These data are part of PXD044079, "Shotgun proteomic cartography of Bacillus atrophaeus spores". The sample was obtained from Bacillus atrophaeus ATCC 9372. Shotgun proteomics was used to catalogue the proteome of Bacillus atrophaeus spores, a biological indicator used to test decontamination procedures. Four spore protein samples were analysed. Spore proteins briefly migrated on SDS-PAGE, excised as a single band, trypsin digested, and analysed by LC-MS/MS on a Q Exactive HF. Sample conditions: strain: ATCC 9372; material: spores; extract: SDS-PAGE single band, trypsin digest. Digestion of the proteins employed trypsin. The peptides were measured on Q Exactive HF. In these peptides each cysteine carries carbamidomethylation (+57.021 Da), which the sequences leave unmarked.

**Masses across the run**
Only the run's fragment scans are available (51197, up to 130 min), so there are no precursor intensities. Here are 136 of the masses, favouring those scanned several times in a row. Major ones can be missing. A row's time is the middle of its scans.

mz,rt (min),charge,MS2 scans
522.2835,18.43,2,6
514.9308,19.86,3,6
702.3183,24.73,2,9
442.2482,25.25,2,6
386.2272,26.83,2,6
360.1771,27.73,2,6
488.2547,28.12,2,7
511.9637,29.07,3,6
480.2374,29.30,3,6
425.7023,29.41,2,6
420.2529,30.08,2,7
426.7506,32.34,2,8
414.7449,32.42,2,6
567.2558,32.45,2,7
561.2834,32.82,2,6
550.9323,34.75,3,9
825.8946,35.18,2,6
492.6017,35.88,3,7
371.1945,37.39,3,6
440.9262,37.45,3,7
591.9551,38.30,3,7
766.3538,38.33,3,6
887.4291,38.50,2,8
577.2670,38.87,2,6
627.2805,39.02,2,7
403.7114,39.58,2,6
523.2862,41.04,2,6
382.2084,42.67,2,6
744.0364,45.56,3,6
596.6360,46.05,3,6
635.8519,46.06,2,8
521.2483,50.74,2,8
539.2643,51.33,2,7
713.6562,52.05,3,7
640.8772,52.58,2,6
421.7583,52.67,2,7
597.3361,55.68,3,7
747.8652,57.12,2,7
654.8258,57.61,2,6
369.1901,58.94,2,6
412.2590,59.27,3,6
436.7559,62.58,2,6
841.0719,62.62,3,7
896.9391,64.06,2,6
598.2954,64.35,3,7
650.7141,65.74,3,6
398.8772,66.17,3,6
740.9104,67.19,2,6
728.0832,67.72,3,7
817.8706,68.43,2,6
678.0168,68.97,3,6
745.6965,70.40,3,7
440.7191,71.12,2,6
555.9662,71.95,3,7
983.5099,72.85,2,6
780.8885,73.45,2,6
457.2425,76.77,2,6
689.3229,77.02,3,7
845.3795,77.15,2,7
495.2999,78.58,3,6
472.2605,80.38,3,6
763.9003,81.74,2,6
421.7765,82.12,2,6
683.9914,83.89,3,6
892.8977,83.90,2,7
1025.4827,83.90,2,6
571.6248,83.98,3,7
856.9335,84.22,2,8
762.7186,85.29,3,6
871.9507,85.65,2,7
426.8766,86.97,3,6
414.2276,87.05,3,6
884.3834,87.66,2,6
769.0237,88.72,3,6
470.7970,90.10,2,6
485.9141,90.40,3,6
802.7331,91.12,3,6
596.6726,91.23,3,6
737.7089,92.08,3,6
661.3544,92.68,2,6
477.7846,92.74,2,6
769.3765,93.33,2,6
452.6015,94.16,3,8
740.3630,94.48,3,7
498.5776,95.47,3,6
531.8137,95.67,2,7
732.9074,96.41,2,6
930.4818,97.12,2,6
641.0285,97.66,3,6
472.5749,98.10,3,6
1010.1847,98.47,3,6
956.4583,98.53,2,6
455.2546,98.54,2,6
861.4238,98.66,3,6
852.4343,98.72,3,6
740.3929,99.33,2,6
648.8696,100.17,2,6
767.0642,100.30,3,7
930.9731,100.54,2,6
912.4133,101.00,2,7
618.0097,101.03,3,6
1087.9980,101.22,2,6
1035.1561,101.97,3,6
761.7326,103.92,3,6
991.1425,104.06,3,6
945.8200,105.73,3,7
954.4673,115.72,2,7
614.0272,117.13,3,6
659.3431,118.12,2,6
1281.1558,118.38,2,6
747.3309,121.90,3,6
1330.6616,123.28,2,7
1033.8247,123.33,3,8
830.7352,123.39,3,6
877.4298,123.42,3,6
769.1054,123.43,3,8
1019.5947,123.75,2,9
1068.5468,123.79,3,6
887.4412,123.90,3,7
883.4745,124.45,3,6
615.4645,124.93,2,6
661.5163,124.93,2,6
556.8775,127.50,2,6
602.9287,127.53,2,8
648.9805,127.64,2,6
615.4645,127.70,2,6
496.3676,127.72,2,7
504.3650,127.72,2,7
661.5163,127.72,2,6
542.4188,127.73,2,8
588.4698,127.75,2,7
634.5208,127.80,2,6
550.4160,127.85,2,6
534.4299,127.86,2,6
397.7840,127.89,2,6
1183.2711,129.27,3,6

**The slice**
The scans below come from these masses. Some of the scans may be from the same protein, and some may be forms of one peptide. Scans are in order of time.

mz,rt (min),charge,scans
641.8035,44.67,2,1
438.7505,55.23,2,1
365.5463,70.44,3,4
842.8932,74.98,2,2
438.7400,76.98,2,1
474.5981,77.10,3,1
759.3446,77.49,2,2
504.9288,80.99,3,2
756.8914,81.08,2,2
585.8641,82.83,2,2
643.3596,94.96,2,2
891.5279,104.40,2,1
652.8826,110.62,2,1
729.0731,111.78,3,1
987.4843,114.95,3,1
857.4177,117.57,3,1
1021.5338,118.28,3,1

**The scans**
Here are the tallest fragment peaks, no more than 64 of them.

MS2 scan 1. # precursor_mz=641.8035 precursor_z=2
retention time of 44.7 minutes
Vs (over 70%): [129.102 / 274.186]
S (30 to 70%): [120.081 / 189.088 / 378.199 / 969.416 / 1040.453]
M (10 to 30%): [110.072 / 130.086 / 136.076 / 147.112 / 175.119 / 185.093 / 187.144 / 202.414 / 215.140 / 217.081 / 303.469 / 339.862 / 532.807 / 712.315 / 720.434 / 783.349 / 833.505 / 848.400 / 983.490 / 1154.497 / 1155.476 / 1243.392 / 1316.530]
Peptide call: KNAWAYCDVR (0.99)
Annotation: 136.076: imm(Y), 175.119: y1, 274.186: y2, 712.315: y5, 783.349: y6, 969.416: y7, 1040.453: y8, 1154.497: y9

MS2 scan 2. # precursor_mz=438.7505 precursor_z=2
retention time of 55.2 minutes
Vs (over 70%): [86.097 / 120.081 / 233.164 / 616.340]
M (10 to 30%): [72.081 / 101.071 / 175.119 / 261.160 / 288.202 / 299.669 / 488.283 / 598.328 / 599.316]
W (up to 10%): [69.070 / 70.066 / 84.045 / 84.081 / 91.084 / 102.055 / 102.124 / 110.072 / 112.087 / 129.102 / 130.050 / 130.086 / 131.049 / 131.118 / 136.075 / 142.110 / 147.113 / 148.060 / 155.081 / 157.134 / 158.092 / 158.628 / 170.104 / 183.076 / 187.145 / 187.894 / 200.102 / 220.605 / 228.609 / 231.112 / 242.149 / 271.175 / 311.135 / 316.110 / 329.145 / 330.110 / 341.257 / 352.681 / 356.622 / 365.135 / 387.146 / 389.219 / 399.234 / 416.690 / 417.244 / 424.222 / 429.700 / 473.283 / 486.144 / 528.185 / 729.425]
Peptide call: FIQAELR (0.99)
Annotation: 84.045: imm(E-H2O), 86.097: imm(L/I), 101.071: imm(Q), 102.055: imm(E), 112.087: imm(R-NH3), 120.081: imm(F), 158.092: y1-NH3, 175.119: y1, 200.102: int. QA, 233.164: a2, 242.149: int. IQ, 261.160: b2, 271.175: y2-NH3, 288.202: y2, 299.669: y5-H2O^2, 311.135: int. QAE-H2O, 329.145: int. QAE, 389.219: b3, 399.234: y3-H2O, 417.244: y3, 488.283: y4, 598.328: y5-H2O, 599.316: y5-NH3, 616.340: y5, 729.425: y6

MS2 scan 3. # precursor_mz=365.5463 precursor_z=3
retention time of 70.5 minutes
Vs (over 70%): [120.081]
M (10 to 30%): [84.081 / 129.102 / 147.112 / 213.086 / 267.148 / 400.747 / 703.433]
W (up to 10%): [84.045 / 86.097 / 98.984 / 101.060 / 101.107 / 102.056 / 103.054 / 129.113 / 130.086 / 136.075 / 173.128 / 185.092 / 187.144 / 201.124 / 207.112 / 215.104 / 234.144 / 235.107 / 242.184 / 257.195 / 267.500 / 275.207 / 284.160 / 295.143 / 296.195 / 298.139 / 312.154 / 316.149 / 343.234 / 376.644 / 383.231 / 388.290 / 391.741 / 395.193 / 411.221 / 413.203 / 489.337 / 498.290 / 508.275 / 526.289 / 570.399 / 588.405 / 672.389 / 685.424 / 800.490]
Peptide call: FFPDVTLKK (0.99)
Annotation: 84.081: imm(K-NH3), 86.097: imm(L/I), 101.107: imm(K), 120.081: imm(F), 129.102: y1-H2O, 130.086: y1-NH3, 147.112: y1, 173.128: int. VT-CO, 185.092: int. PD-CO, 201.124: int. VT, 213.086: int. PD, 215.104: int. DV, 242.184: int. LK, 257.195: y2-H2O, 267.148: a2, 267.500: y7^3, 275.207: y2, 295.143: b2, 298.139: int. DVT-H2O, 312.154: int. PDV, 316.149: int. DVT, 343.234: int. TLK, 388.290: y3, 391.741: y7-H2O^2, 400.747: y7^2, 413.203: int. PDVT, 489.337: y4, 526.289: int. PDVTL, 570.399: y5-H2O, 588.405: y5, 685.424: y6-H2O, 703.433: y6, 800.490: y7

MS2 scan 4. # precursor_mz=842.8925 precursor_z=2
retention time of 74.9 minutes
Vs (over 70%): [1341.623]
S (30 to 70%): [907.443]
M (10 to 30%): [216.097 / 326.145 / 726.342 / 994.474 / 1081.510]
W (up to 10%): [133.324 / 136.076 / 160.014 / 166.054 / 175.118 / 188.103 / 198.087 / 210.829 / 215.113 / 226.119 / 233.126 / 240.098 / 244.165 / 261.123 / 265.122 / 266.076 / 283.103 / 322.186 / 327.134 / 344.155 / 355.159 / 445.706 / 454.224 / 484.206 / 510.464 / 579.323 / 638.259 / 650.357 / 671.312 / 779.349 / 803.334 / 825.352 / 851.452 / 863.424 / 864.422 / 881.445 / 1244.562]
Peptide call: NTQPYSSPCAGSIFR (0.99)
Annotation: 136.076: imm(Y), 175.118: y1, 188.103: a2, 198.087: b2-H2O, 216.097: b2, 226.119: int. QP, 233.126: int. PY-CO, 261.123: int. PY, 322.186: y2, 326.145: b3-H2O, 344.155: b3, 454.224: y8^2, 579.323: y5, 650.357: y6, 671.312: y12^2, 726.342: y13-H2O^2, 907.443: y8, 994.474: y9, 1081.510: y10, 1244.562: y11, 1341.623: y12

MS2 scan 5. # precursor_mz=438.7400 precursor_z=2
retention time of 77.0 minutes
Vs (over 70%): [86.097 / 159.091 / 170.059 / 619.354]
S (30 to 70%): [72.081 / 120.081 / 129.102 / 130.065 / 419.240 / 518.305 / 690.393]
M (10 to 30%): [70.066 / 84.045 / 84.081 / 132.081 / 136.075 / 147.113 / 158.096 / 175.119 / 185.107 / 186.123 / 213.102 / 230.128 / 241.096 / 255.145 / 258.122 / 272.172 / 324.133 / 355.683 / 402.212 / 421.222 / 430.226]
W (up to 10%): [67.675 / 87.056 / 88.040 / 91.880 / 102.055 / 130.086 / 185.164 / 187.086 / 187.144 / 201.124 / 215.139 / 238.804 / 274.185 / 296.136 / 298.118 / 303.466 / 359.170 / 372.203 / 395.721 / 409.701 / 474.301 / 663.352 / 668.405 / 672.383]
Peptide call: WATVFPR (0.99)
Annotation: 70.066: imm(P), 72.081: imm(V), 120.081: imm(F), 159.091: imm(W), 175.119: y1, 201.124: int. TV, 230.128: a2, 255.145: y2-NH3, 258.122: b2, 272.172: y2, 359.170: b3, 402.212: y3-NH3, 419.240: y3, 430.226: precursor-NH3^2, 518.305: y4, 619.354: y5, 672.383: y6-H2O, 690.393: y6

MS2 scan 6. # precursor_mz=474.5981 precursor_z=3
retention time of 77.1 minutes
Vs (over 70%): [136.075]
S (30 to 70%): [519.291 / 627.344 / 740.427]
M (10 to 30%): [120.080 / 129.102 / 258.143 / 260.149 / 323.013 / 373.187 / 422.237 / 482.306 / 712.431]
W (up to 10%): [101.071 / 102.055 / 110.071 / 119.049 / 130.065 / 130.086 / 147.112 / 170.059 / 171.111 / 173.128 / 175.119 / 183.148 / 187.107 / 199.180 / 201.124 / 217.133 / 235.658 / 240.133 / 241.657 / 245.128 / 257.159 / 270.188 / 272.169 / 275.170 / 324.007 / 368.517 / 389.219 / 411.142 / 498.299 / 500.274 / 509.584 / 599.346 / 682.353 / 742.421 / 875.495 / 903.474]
Peptide call: LREVELYPFQK (0.99)
Annotation: 101.071: imm(Q), 102.055: imm(E), 120.080: imm(F), 129.102: y1-H2O, 130.086: y1-NH3, 136.075: imm(Y), 147.112: y1, 217.133: int. PF-CO, 245.128: int. PF, 257.159: y2-H2O, 258.143: y2-NH3, 260.149: y4^2, 275.170: y2, 373.187: int. PFQ, 422.237: y3, 498.299: b4, 519.291: y4, 599.346: a5, 627.344: b5, 682.353: y5, 712.431: a6, 740.427: b6

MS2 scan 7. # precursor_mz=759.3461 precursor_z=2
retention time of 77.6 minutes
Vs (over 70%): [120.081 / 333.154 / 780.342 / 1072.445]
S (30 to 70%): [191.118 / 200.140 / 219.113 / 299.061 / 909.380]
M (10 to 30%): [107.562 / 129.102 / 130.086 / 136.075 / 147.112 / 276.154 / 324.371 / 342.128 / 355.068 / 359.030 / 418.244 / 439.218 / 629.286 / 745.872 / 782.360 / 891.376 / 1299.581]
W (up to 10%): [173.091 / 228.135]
Peptide call: FANIYEPDEYEK (0.99)
Annotation: 120.081: imm(F), 129.102: y1-H2O, 130.086: y1-NH3, 136.075: imm(Y), 147.112: y1, 191.118: a2, 200.140: int. NI-CO, 219.113: b2, 228.135: int. NI, 276.154: y2, 333.154: b3, 342.128: int. EPD, 439.218: y3, 780.342: y6, 891.376: y7-H2O, 909.380: y7, 1072.445: y8, 1299.581: y10

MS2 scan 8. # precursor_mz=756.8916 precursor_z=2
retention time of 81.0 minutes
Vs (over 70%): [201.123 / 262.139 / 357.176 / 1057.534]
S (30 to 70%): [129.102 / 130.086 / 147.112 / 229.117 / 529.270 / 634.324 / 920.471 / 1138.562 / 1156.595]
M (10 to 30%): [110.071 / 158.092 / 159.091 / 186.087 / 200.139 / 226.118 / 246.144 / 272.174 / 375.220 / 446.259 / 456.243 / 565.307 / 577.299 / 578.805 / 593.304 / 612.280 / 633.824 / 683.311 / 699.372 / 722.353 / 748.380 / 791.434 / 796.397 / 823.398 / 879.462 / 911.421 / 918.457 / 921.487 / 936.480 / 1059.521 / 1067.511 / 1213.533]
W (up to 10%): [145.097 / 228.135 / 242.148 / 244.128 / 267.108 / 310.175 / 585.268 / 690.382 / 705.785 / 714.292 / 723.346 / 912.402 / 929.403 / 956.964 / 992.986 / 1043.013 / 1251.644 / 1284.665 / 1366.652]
Peptide call: DIQVHETLMAIDK (0.99)
Annotation: 110.071: imm(H), 129.102: y1-H2O, 130.086: y1-NH3, 147.112: y1, 200.139: int. QV-CO, 201.123: a2, 228.135: int. QV, 229.117: b2, 242.148: int. IQ, 244.128: y2-H2O, 262.139: y2, 267.108: int. HE, 357.176: b3, 375.220: y3, 446.259: y4, 456.243: b4, 529.270: y9^2, 565.307: a5, 577.299: y5, 578.805: y10^2, 593.304: b5, 633.824: y11-H2O^2, 634.324: y11-NH3^2, 690.382: y6, 699.372: y12^2, 722.353: b6, 748.380: precursor-NH3^2, 791.434: y7, 823.398: b7, 918.457: b8-H2O, 920.471: y8, 936.480: b8, 1057.534: y9, 1067.511: b9, 1138.562: b10, 1156.595: y10, 1251.644: b11, 1284.665: y11, 1366.652: b12

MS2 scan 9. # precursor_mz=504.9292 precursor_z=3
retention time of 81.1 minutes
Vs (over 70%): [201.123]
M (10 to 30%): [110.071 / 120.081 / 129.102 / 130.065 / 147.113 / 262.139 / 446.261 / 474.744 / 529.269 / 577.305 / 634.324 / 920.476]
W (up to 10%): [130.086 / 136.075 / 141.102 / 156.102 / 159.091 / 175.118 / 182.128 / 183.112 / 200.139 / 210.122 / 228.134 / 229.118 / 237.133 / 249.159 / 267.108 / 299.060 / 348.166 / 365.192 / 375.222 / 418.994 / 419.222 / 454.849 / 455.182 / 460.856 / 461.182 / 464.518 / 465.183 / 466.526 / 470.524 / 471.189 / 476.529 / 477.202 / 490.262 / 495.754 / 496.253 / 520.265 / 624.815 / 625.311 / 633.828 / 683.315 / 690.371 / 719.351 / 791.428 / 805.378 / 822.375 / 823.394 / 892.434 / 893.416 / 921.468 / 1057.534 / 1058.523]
The same neutral mass as scan 8, at another charge and at about the same time. Shared peaks include that scan's y2, y3, y4, y5, y7, y8, y9 and y9^2.
Peptide call: DIQVHETLMAIDK (0.99)
Annotation: 110.071: imm(H), 129.102: y1-H2O, 130.086: y1-NH3, 147.113: y1, 200.139: int. QV-CO, 201.123: a2, 228.134: int. QV, 229.118: b2, 237.133: int. VH, 262.139: y2, 267.108: int. HE, 365.192: int. QVH, 375.222: y3, 446.261: y4, 520.265: y9-H2O^2, 529.269: y9^2, 577.305: y5, 633.828: y11-H2O^2, 634.324: y11-NH3^2, 690.371: y12-H2O^2, 791.428: y7, 805.378: b7-H2O, 823.394: b7, 920.476: y8, 1057.534: y9

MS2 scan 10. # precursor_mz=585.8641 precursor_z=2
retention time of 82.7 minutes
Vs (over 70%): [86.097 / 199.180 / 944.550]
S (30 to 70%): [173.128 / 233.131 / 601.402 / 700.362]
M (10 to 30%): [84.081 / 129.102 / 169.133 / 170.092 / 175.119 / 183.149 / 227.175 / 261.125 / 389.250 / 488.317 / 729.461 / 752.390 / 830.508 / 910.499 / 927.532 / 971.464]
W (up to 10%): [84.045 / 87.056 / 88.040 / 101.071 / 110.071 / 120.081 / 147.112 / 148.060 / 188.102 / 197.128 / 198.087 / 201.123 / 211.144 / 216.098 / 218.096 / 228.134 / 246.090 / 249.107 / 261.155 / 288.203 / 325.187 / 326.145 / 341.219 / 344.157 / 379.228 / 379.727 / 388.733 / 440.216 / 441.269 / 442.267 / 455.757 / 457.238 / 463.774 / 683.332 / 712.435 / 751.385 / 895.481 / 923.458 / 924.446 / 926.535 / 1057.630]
Peptide call: LINTQIVTLR (0.99)
Annotation: 84.045: imm(Q-NH3), 86.097: imm(L/I), 87.056: imm(N), 101.071: imm(Q), 173.128: int. VT-CO, 175.119: y1, 188.102: int. NT-CO, 198.087: int. NT-H2O, 199.180: a2, 201.123: int. VT, 216.098: int. NT, 227.175: b2, 228.134: int. IN, 288.203: y2, 326.145: int. NTQ-H2O, 341.219: b3, 344.157: int. NTQ, 389.250: y3, 442.267: b4, 457.238: int. INTQ, 463.774: y8-H2O^2, 488.317: y4, 601.402: y5, 712.435: y6-NH3, 729.461: y6, 830.508: y7, 926.535: y8-H2O, 927.532: y8-NH3, 944.550: y8, 1057.630: y9

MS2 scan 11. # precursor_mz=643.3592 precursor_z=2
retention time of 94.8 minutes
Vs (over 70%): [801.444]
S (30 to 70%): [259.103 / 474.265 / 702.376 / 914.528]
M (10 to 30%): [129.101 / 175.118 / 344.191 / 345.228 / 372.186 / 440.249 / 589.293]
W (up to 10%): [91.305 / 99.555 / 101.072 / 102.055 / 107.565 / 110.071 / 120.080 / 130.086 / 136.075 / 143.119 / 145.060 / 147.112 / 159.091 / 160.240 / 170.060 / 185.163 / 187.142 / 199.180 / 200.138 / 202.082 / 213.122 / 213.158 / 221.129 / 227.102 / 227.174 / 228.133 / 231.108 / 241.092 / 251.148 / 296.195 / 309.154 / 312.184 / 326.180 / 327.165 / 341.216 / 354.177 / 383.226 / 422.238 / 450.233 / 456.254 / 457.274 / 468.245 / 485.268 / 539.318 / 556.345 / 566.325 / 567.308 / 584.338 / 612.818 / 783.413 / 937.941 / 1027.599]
Peptide call: GSNLLVLDEGIR (0.99)
Annotation: 102.055: imm(E), 145.060: b2, 175.118: y1, 185.163: int. LV-CO, 199.180: int. LL-CO, 200.138: int. NL-CO, 202.082: int. SN, 213.158: int. LV, 227.174: int. LL, 228.133: int. NL, 231.108: a3, 241.092: b3-H2O, 259.103: b3, 341.216: int. NLL, 344.191: a4, 354.177: b4-H2O, 372.186: b4, 456.254: y4-H2O, 457.274: a5, 468.245: b5-NH3, 474.265: y4, 485.268: b5, 556.345: a6, 566.325: b6-H2O, 567.308: b6-NH3, 584.338: b6, 589.293: y5, 702.376: y6, 801.444: y7, 914.528: y8

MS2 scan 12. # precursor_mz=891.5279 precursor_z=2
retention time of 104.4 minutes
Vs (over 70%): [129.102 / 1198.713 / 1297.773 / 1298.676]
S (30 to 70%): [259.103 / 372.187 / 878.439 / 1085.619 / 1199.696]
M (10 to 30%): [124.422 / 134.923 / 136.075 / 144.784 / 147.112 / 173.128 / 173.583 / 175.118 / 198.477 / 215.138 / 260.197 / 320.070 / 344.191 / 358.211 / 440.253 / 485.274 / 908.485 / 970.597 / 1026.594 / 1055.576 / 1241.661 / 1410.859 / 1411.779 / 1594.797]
Compared with scan 11, this peptide measures about 496.34 Da heavier. Shared peaks include scan 11's b3, b4 and b5. Moved by the same mass: scan 11's y4 to 970.597 (y9 here), y5 to 1085.619 (y10 here), y6 to 1198.713 (y11 here), y7 to 1297.773 (y12 here), y8 to 1410.859 (y13 here).
Peptide call: GSNLLVLDEGIRGVVIK (0.99)
Annotation: 129.102: y1-H2O, 147.112: y1, 259.103: b3, 260.197: y2, 344.191: a4, 372.187: b4, 485.274: b5, 970.597: y9, 1085.619: y10, 1198.713: y11, 1297.773: y12, 1410.859: y13

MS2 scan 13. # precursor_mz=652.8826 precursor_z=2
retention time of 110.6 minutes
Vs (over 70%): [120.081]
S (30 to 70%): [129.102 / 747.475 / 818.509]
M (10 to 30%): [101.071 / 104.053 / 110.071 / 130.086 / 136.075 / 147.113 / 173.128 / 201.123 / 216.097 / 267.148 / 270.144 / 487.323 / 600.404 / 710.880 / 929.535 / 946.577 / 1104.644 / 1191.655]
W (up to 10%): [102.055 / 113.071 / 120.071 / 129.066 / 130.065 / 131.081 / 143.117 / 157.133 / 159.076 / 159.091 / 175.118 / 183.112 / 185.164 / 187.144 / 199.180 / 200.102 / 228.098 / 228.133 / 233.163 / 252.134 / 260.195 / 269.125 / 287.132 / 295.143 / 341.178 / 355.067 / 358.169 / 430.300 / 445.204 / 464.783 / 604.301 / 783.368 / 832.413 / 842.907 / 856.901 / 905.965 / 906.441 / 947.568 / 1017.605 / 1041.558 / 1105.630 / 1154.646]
Peptide call: LSSAQAFIGGLLK (0.99)
Annotation: 101.071: imm(Q), 120.081: imm(F), 129.102: y1-H2O, 130.086: y1-NH3, 131.081: int. SA-CO, 147.113: y1, 159.076: int. SA, 173.128: a2, 183.112: b2-H2O, 200.102: int. AQ, 201.123: b2, 228.133: int. IGG, 260.195: y2, 269.125: int. SAQ-H2O, 270.144: b3-H2O, 287.132: int. SAQ, 341.178: b4-H2O, 358.169: int. SAQA, 430.300: y4, 487.323: y5, 600.404: y6, 747.475: y7, 818.509: y8, 929.535: y9-NH3, 946.577: y9, 1017.605: y10, 1104.644: y11, 1191.655: y12

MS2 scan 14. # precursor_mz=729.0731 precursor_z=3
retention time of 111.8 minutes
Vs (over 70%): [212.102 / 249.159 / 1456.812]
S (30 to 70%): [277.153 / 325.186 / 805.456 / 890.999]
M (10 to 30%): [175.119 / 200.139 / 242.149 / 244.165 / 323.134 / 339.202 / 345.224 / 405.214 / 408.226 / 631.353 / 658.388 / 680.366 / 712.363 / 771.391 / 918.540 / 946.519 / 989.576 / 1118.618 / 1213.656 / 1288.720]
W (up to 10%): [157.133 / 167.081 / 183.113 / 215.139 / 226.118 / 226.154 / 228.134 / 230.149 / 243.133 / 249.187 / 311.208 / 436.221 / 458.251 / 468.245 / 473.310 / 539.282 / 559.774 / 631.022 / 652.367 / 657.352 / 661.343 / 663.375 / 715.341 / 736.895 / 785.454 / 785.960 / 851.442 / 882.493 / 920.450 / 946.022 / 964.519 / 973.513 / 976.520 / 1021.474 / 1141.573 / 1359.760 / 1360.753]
Peptide call: YLQPNIPAGIEAIFGQTKPK (0.99)
Annotation: 200.139: int. NI-CO, 212.102: int. PN, 215.139: int. IE-CO, 226.118: int. QP, 226.154: y2-H2O, 228.134: int. NI, 230.149: int. TK, 242.149: int. LQ, 243.133: int. IE, 244.165: y2, 249.159: a2, 277.153: b2, 325.186: int. PNI, 339.202: int. LQP, 405.214: b3, 468.245: int. PAGIE, 473.310: y4, 539.282: int. PAGIEA, 658.388: y6, 712.363: b6-NH3, 785.454: y15^2, 785.960: y15^2+i, 805.456: y7, 882.493: y17-NH3^2, 890.999: y17^2, 918.540: y8, 946.022: y18-H2O^2, 946.519: y18-NH3^2, 989.576: y9, 1118.618: y10, 1288.720: y12, 1359.760: y13, 1360.753: y13+i, 1456.812: y14

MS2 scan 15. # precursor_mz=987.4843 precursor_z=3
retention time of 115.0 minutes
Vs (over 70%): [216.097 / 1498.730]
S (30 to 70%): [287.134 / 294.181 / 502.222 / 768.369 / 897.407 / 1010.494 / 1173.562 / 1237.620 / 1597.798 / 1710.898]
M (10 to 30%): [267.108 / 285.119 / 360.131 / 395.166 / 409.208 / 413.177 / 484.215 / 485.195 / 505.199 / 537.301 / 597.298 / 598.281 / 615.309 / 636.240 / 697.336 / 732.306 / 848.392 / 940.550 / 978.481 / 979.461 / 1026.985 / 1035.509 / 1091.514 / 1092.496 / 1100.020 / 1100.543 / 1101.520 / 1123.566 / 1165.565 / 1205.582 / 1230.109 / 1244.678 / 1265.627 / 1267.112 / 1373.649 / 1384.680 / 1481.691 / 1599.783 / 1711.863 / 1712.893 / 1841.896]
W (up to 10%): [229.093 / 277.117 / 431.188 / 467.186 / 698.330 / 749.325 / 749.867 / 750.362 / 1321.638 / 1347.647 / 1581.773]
Peptide call: NTSQAIFENNMLVNFNILEACKDFK (0.99)
Annotation: 216.097: b2, 229.093: int. NN, 277.117: int. FE, 285.119: b3-H2O, 287.134: int. SQA, 294.181: y2, 360.131: int. NNM, 409.208: y3, 413.177: b4-H2O, 431.188: b4, 484.215: b5-H2O, 485.195: b5-NH3, 502.222: b5, 505.199: int. FENN, 537.301: y4, 597.298: b6-H2O, 598.281: b6-NH3, 615.309: b6, 697.336: y5, 749.867: y12^2, 750.362: y6-H2O, 768.369: y6, 897.407: y7, 978.481: y16^2, 1010.494: y8, 1026.985: y17-NH3^2, 1035.509: y17^2, 1091.514: y18-NH3^2, 1100.020: y18^2, 1123.566: y9, 1173.562: y19^2, 1230.109: y20^2, 1237.620: y10, 1265.627: y21^2, 1384.680: y11, 1481.691: y12-NH3, 1498.730: y12, 1597.798: y13, 1710.898: y14, 1841.896: y15

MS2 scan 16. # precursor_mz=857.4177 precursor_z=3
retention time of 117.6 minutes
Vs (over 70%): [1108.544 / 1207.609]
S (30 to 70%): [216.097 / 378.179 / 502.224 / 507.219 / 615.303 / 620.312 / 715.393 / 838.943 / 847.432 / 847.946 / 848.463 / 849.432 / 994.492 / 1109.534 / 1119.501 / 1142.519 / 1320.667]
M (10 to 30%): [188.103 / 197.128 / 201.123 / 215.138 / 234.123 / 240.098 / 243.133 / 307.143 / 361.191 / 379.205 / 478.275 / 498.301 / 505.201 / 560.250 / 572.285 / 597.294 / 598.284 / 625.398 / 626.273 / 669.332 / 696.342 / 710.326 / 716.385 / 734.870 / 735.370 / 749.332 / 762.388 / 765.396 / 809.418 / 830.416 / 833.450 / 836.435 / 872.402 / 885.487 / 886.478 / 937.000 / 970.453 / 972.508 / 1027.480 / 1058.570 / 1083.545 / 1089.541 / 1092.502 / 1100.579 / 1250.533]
Compared with scan 15, this peptide measures about 390.20 Da lighter. Recurring here: scan 15's b2, b5 and b6. Moved by the same mass: scan 15's y5 to 307.143 (y2 here), y6 to 378.179 (y3 here), y7 to 507.219 (y4 here), y10 to 847.432 (y7 here), y11 to 994.492 (y8 here).
Peptide call: NTSQAIFENNMLVNFNILEACK (0.99)
Annotation: 188.103: a2, 215.138: int. LE-CO, 216.097: b2, 243.133: int. LE, 307.143: y2, 378.179: y3, 502.224: b5, 505.201: int. FENN, 507.219: y4, 597.294: b6-H2O, 598.284: b6-NH3, 615.303: b6, 620.312: y5, 762.388: b7, 830.416: y7-NH3, 847.432: y7, 994.492: y8, 1108.544: y9, 1119.501: b10, 1207.609: y10, 1250.533: b11

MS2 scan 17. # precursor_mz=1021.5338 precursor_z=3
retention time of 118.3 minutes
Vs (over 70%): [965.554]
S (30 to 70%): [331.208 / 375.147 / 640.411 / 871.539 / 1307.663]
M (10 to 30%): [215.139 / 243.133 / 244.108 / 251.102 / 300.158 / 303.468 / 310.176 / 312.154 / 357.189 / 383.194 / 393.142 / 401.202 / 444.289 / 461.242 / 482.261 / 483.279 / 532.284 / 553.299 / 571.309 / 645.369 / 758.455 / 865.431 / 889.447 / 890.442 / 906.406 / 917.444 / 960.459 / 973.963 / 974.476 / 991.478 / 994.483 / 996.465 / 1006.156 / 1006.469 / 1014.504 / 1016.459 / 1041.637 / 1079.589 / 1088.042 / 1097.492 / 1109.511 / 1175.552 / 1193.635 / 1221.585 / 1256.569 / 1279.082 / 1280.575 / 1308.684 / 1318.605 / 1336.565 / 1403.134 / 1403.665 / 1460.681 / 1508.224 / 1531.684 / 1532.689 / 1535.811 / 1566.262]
Peptide call: ELSALGINTDFGPVLDINNNPNNPVIGVR (0.90)
Annotation: 215.139: a2, 243.133: b2, 312.154: b3-H2O, 331.208: y3, 383.194: b4-H2O, 401.202: b4, 444.289: y4, 483.279: y9^2, 553.299: b6-H2O, 571.309: b6, 640.411: y6, 965.554: y9, 1014.504: b10, 1079.589: y10, 1193.635: y11, 1307.663: y12, 1535.811: y14

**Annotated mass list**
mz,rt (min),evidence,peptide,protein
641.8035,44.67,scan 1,KNAWAYCDVR,NAD-dependent epimerase/dehydratase (A0ABN3Z690)
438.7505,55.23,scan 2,FIQAELR,NAD-dependent epimerase/dehydratase (A0ABN3Z690)
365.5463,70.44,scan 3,FFPDVTLKK,NAD-dependent epimerase/dehydratase (A0ABN3Z690)
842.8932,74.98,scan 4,NTQPYSSPCAGSIFR,murB
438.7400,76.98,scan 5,WATVFPR,beta-N-acetylhexosaminidase (A0ABM5M3L6)
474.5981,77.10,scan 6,LREVELYPFQK,beta-N-acetylhexosaminidase (A0ABM5M3L6)
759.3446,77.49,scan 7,FANIYEPDEYEK,NAD-dependent epimerase/dehydratase (A0ABN3Z690)
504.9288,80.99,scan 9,DIQVHETLMAIDK,NAD-dependent epimerase/dehydratase (A0ABN3Z690)
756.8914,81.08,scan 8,DIQVHETLMAIDK,NAD-dependent epimerase/dehydratase (A0ABN3Z690)
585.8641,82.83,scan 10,LINTQIVTLR,NAD-dependent epimerase/dehydratase (A0ABN3Z690)
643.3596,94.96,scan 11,GSNLLVLDEGIR,murB
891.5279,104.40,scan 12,GSNLLVLDEGIRGVVIK,murB
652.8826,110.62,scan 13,LSSAQAFIGGLLK,YviA (A0ABM5M1G6)
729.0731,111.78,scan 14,YLQPNIPAGIEAIFGQTKPK,beta-N-acetylhexosaminidase (A0ABM5M3L6)
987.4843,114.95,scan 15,NTSQAIFENNMLVNFNILEACKDFK,NAD-dependent epimerase/dehydratase (A0ABN3Z690)
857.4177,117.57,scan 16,NTSQAIFENNMLVNFNILEACK,NAD-dependent epimerase/dehydratase (A0ABN3Z690)
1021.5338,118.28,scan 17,ELSALGINTDFGPVLDINNNPNNPVIGVR,beta-N-acetylhexosaminidase (A0ABM5M3L6)

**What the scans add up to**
- Scans 1, 2, 3, 7, 8, 9, 10, 15 and 16: 8 peptides of NAD-dependent epimerase/dehydratase (BATR1942_02400, A0ABN3Z690). These scans cover residues 66-72, 99-123, 179-200, 216-225 and 265-286 of its 324 residues.
- Scans 4, 11 and 12: 3 peptides of UDP-N-acetylenolpyruvoylglucosamine reductase (murB, A0ABM5LWC3). These scans cover residues 66-82 and 214-228 of its 303 residues.
- Scans 5, 6, 14 and 17: 4 peptides of beta-N-acetylhexosaminidase (BATR1942_19470, A0ABM5M3L6). These scans cover residues 163-191, 247-257, 538-544 and 591-610 of its 642 residues.